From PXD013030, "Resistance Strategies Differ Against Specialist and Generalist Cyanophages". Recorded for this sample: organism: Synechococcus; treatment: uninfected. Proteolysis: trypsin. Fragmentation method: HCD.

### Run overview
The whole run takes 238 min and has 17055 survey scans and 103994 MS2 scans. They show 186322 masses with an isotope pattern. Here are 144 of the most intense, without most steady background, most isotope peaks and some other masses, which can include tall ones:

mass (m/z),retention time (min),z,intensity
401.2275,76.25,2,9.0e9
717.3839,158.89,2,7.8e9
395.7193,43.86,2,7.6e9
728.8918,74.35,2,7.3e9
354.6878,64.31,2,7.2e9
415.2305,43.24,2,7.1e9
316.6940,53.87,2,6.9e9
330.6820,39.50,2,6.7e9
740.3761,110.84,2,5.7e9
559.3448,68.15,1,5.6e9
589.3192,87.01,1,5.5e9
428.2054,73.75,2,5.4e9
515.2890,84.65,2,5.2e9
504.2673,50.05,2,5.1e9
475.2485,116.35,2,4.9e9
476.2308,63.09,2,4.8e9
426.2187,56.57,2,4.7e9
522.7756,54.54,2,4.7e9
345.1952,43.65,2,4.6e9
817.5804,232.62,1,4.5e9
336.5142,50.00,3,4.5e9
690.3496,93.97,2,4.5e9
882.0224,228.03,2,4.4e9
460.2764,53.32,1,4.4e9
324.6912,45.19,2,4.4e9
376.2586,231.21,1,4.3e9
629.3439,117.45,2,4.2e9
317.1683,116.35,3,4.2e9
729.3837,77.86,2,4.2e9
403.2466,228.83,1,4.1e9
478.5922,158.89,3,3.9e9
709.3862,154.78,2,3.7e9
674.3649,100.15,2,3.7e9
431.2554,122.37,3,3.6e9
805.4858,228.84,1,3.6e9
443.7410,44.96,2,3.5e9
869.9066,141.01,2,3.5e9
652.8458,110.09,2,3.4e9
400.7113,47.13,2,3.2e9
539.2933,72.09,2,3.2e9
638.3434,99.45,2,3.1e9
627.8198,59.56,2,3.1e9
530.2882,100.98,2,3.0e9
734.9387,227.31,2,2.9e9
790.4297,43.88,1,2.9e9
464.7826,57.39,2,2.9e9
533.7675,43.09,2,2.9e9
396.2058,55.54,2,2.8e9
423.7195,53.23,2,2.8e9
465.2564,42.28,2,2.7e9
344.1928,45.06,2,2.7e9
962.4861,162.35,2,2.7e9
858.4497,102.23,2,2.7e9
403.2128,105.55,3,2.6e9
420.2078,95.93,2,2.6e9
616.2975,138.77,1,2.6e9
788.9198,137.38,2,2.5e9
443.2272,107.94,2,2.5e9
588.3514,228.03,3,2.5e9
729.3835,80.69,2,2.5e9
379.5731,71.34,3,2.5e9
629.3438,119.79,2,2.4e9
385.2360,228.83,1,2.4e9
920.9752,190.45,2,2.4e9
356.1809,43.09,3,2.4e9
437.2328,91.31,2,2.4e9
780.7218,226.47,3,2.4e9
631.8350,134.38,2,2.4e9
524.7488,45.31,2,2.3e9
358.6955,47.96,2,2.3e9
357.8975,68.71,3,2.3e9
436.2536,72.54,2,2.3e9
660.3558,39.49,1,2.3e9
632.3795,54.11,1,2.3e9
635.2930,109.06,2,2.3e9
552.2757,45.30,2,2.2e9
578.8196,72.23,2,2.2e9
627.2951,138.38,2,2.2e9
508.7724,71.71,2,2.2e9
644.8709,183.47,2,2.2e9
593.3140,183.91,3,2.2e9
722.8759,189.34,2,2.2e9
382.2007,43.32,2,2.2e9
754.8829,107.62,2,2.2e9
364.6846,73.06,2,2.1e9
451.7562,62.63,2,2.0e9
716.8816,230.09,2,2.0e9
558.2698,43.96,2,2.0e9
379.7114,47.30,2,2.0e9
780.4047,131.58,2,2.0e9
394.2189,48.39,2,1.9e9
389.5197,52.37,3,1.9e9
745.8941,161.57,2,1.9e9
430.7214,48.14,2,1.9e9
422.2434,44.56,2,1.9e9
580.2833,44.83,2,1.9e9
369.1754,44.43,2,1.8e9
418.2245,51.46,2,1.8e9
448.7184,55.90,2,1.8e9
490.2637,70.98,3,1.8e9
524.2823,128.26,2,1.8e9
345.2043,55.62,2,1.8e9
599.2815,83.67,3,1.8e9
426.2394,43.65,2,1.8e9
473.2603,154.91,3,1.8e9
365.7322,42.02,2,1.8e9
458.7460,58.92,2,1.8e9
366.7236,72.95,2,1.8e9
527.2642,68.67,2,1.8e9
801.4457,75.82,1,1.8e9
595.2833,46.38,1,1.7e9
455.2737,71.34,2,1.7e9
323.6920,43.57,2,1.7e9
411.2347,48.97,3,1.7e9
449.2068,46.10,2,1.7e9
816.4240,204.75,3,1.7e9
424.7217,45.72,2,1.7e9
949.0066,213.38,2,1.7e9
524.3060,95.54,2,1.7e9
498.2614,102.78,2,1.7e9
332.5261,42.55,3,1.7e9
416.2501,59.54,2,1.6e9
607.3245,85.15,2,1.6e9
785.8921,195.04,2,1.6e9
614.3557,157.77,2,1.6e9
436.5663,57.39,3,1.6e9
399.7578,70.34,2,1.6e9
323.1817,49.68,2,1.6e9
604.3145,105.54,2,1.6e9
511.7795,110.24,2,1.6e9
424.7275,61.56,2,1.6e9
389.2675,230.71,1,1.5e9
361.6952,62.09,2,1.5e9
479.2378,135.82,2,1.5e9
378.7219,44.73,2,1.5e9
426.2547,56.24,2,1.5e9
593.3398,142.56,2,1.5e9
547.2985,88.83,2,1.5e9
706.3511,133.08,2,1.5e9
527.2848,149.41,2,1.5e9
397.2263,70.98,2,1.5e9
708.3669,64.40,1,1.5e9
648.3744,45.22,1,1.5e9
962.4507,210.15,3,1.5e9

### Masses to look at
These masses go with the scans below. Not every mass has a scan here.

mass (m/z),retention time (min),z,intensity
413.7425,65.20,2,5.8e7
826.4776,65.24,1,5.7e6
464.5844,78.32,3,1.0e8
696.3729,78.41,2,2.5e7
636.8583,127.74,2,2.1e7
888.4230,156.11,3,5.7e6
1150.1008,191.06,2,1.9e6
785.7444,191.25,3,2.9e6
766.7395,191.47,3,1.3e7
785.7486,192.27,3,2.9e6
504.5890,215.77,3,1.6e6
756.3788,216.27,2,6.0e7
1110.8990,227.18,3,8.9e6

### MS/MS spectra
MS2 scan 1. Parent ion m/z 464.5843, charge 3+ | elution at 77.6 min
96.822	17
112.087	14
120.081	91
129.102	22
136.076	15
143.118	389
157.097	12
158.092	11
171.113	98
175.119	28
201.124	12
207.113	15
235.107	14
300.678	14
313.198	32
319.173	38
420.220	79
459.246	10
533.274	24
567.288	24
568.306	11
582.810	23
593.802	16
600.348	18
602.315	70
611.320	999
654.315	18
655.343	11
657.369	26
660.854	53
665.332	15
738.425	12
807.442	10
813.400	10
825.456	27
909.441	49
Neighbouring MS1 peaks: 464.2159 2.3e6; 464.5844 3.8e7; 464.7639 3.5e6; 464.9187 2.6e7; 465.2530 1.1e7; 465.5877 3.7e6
Matches: {"AVGVRPSASFTSGR": "high"}
Peak identities: imm R-NH3 at 112.09, imm F at 120.08, internal VG-CO at 129.10, a2 at 143.12, internal VG at 157.10, y1-NH3 at 158.09, b2 at 171.11, y1 at 175.12, internal SF-CO at 207.11, internal SF at 235.11, internal GVR at 313.20, y3 at 319.17, y4 at 420.22, y10++ at 533.27, y5 at 567.29, y11++ at 582.81, y12-H2O++ at 602.32, y12++ at 611.32, y6 at 654.32, y13++ at 660.85, b8 at 738.43, b9-H2O at 807.44, b9 at 825.46, y9 at 909.44

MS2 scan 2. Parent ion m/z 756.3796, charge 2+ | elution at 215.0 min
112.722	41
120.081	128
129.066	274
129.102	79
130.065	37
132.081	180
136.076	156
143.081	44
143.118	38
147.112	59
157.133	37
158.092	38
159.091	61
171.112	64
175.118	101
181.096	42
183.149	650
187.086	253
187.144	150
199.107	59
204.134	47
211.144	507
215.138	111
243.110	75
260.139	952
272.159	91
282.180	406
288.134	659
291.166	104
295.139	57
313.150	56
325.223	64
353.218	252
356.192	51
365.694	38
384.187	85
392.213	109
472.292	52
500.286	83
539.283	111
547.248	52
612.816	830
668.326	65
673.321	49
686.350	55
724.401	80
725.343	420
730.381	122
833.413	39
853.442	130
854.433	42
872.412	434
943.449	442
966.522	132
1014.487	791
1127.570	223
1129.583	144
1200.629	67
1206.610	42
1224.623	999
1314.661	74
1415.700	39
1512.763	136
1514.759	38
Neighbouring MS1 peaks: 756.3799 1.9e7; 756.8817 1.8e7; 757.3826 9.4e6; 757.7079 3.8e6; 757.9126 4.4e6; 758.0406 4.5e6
Matches: {"TWPLAAFGEFTSGK": "high"}
Peak identities: imm F at 120.08, y1-H2O at 129.10, internal AA at 143.08, y1 at 147.11, imm W at 159.09, internal PL-CO at 183.15, y2 at 204.13, internal PL at 211.14, a2 at 260.14, internal PLA at 282.18, b2 at 288.13, y3 at 291.17, internal PLAA at 353.22, y4 at 392.21, internal PLAAF at 500.29, y5 at 539.28, y12++ at 612.82, y6 at 668.33, y7 at 725.34, y8 at 872.41, y9 at 943.45, y10 at 1014.49, y11 at 1127.57, y12-H2O at 1206.61, y12 at 1224.62

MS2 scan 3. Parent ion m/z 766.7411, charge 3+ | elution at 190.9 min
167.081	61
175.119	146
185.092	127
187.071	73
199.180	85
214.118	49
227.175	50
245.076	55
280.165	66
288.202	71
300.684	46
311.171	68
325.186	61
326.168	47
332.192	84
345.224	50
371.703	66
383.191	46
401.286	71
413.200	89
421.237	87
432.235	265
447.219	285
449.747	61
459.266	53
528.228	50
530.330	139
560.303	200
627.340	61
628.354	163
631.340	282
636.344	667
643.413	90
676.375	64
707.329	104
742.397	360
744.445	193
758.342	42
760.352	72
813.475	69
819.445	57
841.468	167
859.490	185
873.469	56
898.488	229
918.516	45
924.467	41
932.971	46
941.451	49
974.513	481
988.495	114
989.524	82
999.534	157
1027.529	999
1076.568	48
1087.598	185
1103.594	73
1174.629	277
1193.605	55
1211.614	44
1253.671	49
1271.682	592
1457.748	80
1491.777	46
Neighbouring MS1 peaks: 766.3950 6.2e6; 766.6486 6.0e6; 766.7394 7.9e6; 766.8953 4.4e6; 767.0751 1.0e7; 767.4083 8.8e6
Matches: {"RFQPVNVGEPSIDDTIEILR": "high"}
Peak identities: internal PS-H2O at 167.08, y1 at 175.12, internal PS at 185.09, internal GE at 187.07, internal IL-CO at 199.18, internal VN at 214.12, internal IL at 227.18, y2 at 288.20, internal PVN at 311.17, internal QPV at 325.19, b6++ at 371.70, internal VGEP at 383.19, y3 at 401.29, internal PSID at 413.20, b7++ at 421.24, b3 at 432.24, b8++ at 449.75, internal PSIDD at 528.23, y4 at 530.33, y11-H2O++ at 627.34, b5 at 628.35, y11++ at 636.34, y5 at 643.41, b6 at 742.40, a7 at 813.48, b7 at 841.47, y7 at 859.49, b8 at 898.49, y8 at 974.51, a9 at 999.53, b9 at 1027.53, y9 at 1087.60, y10 at 1174.63, b11-H2O at 1193.61, b11 at 1211.61, y11-H2O at 1253.67, y11 at 1271.68, y13 at 1457.75

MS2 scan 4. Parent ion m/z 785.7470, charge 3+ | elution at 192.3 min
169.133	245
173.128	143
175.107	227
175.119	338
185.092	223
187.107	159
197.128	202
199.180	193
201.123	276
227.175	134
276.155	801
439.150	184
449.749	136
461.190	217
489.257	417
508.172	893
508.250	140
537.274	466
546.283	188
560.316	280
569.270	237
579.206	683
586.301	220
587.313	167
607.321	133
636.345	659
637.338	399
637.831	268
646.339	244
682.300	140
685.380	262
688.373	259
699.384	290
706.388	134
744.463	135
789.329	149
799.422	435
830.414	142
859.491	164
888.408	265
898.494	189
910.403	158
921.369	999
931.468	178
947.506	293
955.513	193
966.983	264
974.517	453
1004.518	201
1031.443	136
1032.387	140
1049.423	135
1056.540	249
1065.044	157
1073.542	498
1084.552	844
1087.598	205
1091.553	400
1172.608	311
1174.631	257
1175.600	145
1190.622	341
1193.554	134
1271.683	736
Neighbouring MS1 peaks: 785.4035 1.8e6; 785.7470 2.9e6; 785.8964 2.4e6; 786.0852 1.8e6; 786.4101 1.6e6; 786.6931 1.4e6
Against scan 3, the neutral mass is about 57.02 Da heavier. Recurring here: scan 3's y1, y7, y8, y9, y10, y11 and y11++. Shifted by that mass, divided by the ion's charge: that scan's b3 to 489.26, b5 to 685.38, b6 to 799.42, b7 to 898.49, b7++ to 449.75.
Matches: {"(+57.02)-RFQPVNVGEPSIDDTIEILR": "medium"}
Peak identities: y1 at 175.12, b7++ at 449.75, b3 at 489.26, y11++ at 636.35, b5 at 685.38, y6 at 744.46, b6 at 799.42, y7 at 859.49, b7 at 898.49, b8 at 955.51, y8 at 974.52, b9 at 1084.55, y9 at 1087.60, y10 at 1174.63, y11 at 1271.68

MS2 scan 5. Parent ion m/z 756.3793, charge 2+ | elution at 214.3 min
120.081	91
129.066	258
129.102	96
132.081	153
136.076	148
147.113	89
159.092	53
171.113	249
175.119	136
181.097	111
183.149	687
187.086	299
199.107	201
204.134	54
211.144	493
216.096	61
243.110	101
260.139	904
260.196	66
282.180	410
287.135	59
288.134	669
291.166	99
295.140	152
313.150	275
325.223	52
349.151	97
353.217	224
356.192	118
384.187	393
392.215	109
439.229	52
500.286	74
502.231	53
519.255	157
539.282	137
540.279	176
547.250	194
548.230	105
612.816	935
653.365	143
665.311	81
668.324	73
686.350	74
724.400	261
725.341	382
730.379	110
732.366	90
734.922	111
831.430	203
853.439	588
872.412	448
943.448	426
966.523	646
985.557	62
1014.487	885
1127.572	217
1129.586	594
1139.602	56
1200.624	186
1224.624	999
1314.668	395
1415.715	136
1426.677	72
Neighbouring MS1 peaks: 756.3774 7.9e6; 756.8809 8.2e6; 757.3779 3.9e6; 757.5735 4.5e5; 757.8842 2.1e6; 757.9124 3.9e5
Same precursor as scan 2. The peaks in common include that scan's y6, y7, y8, y9, y10, y11, y12 and y12++.
Matches: {"TWPLAAFGEFTSGK": "high"}
Peak identities: imm F at 120.08, y1-H2O at 129.10, y1 at 147.11, imm W at 159.09, internal PL-CO at 183.15, y2 at 204.13, internal PL at 211.14, a2 at 260.14, internal PLA at 282.18, b2 at 288.13, y3 at 291.17, internal PLAA at 353.22, y4 at 392.22, internal PLAAF at 500.29, y5 at 539.28, y12++ at 612.82, y6 at 668.32, y7 at 725.34, y8 at 872.41, y9 at 943.45, y10 at 1014.49, y11 at 1127.57, y12 at 1224.62

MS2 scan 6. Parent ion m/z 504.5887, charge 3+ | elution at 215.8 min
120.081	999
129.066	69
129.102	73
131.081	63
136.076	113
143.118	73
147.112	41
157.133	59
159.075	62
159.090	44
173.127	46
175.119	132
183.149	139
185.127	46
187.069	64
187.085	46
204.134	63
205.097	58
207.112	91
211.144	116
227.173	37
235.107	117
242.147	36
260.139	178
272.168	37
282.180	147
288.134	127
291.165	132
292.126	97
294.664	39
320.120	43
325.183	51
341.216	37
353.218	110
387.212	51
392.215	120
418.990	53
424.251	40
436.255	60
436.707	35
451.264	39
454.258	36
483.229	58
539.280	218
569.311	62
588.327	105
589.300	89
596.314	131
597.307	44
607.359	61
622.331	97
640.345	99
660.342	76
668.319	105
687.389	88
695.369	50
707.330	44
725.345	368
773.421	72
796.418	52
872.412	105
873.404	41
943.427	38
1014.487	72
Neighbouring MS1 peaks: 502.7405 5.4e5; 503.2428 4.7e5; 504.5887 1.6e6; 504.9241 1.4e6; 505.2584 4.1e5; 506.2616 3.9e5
Same neutral mass as scan 5, at another charge. The peaks in common include that scan's y2, y3, y4, y5, y6, y7, y8 and y10.
Matches: {"TWPLAAFGEFTSGK": "high"}
Peak identities: imm F at 120.08, y1-H2O at 129.10, y1 at 147.11, internal LA-CO at 157.13, internal GE-CO at 159.08, imm W at 159.09, internal PL-CO at 183.15, internal LA at 185.13, internal GE at 187.07, y2 at 204.13, internal FG at 205.10, internal PL at 211.14, a2 at 260.14, internal PLA at 282.18, b2 at 288.13, y3 at 291.17, internal PLAA at 353.22, y4 at 392.22, y8++ at 436.71, y5 at 539.28, b5 at 569.31, b6-H2O at 622.33, b6 at 640.35, y6 at 668.32, y7-H2O at 707.33, y7 at 725.35, y8 at 872.41, y10 at 1014.49

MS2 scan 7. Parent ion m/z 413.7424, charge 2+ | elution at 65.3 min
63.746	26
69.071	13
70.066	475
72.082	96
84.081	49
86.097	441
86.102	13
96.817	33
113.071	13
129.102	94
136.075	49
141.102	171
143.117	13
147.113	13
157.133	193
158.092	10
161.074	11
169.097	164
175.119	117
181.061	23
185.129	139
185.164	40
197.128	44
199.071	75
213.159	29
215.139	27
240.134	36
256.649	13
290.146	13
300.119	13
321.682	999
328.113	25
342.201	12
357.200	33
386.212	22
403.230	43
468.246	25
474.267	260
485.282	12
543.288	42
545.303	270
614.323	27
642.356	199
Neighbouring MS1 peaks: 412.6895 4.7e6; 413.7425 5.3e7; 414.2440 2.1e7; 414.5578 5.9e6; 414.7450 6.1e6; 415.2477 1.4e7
Matches: {"IAPAALDR": "high"}
Peak identities: imm P at 70.07, imm L/I at 86.10, internal AP-CO at 141.10, a2 at 157.13, y1-NH3 at 158.09, internal AP at 169.10, y1 at 175.12, b2 at 185.13, internal APA at 240.13, y2 at 290.15, y6++ at 321.68, y7++ at 357.20, y3 at 403.23, internal PAALD at 468.25, y4 at 474.27, y5 at 545.30, y6 at 642.36

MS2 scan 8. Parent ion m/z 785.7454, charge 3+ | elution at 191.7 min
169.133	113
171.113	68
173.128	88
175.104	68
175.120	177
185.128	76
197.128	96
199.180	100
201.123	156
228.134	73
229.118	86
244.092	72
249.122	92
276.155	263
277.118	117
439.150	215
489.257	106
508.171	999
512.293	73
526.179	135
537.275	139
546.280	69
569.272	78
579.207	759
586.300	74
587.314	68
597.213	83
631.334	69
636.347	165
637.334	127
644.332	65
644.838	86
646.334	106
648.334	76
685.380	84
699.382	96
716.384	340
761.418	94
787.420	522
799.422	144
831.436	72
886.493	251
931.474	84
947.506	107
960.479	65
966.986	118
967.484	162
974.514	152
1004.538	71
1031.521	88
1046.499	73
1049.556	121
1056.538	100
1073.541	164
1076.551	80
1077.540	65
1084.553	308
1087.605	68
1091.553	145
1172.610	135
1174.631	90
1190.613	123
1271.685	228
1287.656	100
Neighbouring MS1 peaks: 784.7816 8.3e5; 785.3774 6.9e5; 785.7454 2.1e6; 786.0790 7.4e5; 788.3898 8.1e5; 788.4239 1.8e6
Matches: {"(+57.02)-RFQPVNVGEPSIDDTIEILR": "very low"}
Peak identities: y1 at 175.12, b3 at 489.26, y11++ at 636.35, b5 at 685.38, b6 at 799.42, y8 at 974.51, b9 at 1084.55, y9 at 1087.61, y10 at 1174.63, y11 at 1271.69

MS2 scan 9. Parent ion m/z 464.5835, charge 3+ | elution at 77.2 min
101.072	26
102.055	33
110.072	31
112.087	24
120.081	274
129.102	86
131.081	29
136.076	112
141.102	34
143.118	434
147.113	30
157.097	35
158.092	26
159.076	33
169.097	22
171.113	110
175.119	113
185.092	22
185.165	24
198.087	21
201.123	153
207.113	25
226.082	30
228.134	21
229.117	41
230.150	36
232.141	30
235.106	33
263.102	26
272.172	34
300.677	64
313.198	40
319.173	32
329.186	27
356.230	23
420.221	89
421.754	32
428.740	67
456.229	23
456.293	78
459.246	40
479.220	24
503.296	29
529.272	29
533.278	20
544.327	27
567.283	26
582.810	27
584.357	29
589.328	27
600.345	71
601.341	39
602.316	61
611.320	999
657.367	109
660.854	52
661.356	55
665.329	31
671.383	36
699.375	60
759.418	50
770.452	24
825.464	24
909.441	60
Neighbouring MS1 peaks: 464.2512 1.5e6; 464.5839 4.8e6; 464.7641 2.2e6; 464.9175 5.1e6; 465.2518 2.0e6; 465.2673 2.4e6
Same precursor as scan 1 and at about the same time. Recurring here: that scan's y3, y4, y5, y9, y10++, y11++, y12++ and y13++.
Matches: {"AVGVRPSASFTSGR": "high"}
Peak identities: imm R-NH3 at 112.09, imm F at 120.08, internal VG-CO at 129.10, internal SA-CO at 131.08, a2 at 143.12, internal VG at 157.10, y1-NH3 at 158.09, internal SA at 159.08, b2 at 171.11, y1 at 175.12, internal PS at 185.09, internal SF-CO at 207.11, b3 at 228.13, y2 at 232.14, internal SF at 235.11, internal GVR at 313.20, y3 at 319.17, y4 at 420.22, y10++ at 533.28, y5 at 567.28, y11++ at 582.81, y12-H2O++ at 602.32, y12++ at 611.32, y13++ at 660.85, y13++ 13C at 661.36, b9 at 825.46, y9 at 909.44

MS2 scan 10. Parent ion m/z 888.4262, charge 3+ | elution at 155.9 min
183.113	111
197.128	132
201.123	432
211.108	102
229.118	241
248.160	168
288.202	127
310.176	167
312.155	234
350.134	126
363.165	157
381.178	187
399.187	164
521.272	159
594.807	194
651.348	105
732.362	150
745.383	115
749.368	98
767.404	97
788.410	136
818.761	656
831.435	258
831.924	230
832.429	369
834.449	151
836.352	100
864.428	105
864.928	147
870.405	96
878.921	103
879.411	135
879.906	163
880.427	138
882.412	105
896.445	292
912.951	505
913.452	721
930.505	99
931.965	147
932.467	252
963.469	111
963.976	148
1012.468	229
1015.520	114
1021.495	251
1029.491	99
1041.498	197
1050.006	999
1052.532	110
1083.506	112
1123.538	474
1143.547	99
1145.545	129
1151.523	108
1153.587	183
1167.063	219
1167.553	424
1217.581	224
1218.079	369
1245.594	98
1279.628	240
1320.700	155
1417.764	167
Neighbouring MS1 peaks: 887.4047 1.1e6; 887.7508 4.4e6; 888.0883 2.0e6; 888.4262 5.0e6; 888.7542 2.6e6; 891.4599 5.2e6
Matches: {"VPYEDMTPPPIEMPARPEQGDYK picked at isotope +3": "medium", "VPYEDMTPPPIEMPARPEQ(+0.98)GDYK picked at isotope +2": "very low"}
The extra dalton could be deamidation or an isotope peak.
Peak identities, taking the likeliest candidate: b2 at 197.13, y2 at 310.18, b7 at 836.35, y15++ at 864.43, y15++ 13C at 864.93, y17++ at 963.47, y17++ 13C at 963.98, y10-NH3 at 1143.55

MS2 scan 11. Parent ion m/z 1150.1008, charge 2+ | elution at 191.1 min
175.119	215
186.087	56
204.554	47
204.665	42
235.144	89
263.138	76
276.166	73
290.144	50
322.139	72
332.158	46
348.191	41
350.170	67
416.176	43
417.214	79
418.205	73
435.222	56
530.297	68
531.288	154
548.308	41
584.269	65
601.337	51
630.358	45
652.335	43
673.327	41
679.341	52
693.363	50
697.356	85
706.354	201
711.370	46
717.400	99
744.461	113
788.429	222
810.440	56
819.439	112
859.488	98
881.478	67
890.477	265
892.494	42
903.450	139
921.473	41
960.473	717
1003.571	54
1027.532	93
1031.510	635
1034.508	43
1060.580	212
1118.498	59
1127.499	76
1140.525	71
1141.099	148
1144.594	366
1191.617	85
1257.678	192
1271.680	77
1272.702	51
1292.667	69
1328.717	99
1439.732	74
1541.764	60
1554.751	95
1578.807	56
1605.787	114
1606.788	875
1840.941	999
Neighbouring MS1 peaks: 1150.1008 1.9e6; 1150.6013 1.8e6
Matches: {"RFQPVNVGEPSIDDTIEILR picked at isotope +1": "low"}
Peak identities: y1 at 175.12, y6 at 744.46, y7 at 859.49, b9 at 1027.53, precursor-NH3++ at 1141.10, y11 at 1271.68, b13 at 1439.73, b14 at 1554.75

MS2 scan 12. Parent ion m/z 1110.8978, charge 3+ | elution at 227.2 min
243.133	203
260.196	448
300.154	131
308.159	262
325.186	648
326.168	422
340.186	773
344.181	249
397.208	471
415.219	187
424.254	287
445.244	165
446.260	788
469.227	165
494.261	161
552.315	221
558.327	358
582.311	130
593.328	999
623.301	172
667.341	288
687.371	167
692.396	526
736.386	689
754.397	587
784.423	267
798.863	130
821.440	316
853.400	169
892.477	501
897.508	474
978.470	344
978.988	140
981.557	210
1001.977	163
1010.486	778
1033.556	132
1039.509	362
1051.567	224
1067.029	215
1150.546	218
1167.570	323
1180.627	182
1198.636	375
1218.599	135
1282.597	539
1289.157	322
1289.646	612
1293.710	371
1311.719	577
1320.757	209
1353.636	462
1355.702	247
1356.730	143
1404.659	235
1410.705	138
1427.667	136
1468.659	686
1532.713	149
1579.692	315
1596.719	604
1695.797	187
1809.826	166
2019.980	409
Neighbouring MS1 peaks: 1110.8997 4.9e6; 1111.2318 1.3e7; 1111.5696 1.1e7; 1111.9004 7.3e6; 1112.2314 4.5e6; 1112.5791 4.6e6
Matches: {"ELTAPLEPSLFLPLNVQDADQM(+15.99)AEVFGEIK": "high"}
Peak identities: b2 at 243.13, y2 at 260.20, internal AEV at 300.15, internal PLN at 325.19, b3-H2O at 326.17, internal PLE at 340.19, b3 at 344.18, b4-H2O at 397.21, b4 at 415.22, internal PLNV at 424.25, internal PSLF at 445.24, y4 at 446.26, b5-H2O at 494.26, internal PLNVQ at 552.32, internal PSLFL at 558.33, y5 at 593.33, internal PLNVQD at 667.34, y6 at 692.40, b7-H2O at 736.39, b7 at 754.40, y14++ at 798.86, y7 at 821.44, y8 at 892.48, y18-NH3++ at 1001.98, y18++ at 1010.49, b10-H2O at 1033.56, y9 at 1039.51, b10 at 1051.57, y19++ at 1067.03, y10-NH3 at 1150.55, y10 at 1167.57, b11-H2O at 1180.63, b11 at 1198.64, y11-CH4SO at 1218.60, y11 at 1282.60, y23++ at 1289.16, b12-H2O at 1293.71, b12 at 1311.72, y12 at 1353.64, y13-CH4SO at 1404.66, y13 at 1468.66, y14-CH4SO at 1532.71, y14-NH3 at 1579.69, y14 at 1596.72, y15 at 1695.80, y16 at 1809.83, y18 at 2019.98

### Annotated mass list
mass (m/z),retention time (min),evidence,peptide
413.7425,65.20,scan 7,IAPAALDR
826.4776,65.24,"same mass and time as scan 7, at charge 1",IAPAALDR
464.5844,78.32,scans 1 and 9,AVGVRPSASFTSGR
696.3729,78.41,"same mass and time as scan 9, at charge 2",AVGVRPSASFTSGR
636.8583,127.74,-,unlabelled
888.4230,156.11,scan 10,VPYEDMTPPPIEMPARPEQGDYK picked at isotope +3 (uncertain)
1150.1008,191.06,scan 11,RFQPVNVGEPSIDDTIEILR picked at isotope +1 (uncertain)
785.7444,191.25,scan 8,(+57.02)-RFQPVNVGEPSIDDTIEILR (only a guess)
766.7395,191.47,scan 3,RFQPVNVGEPSIDDTIEILR
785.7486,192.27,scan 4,(+57.02)-RFQPVNVGEPSIDDTIEILR (uncertain)
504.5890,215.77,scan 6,TWPLAAFGEFTSGK
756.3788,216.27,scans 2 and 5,TWPLAAFGEFTSGK
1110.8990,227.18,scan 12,ELTAPLEPSLFLPLNVQDADQM(+15.99)AEVFGEIK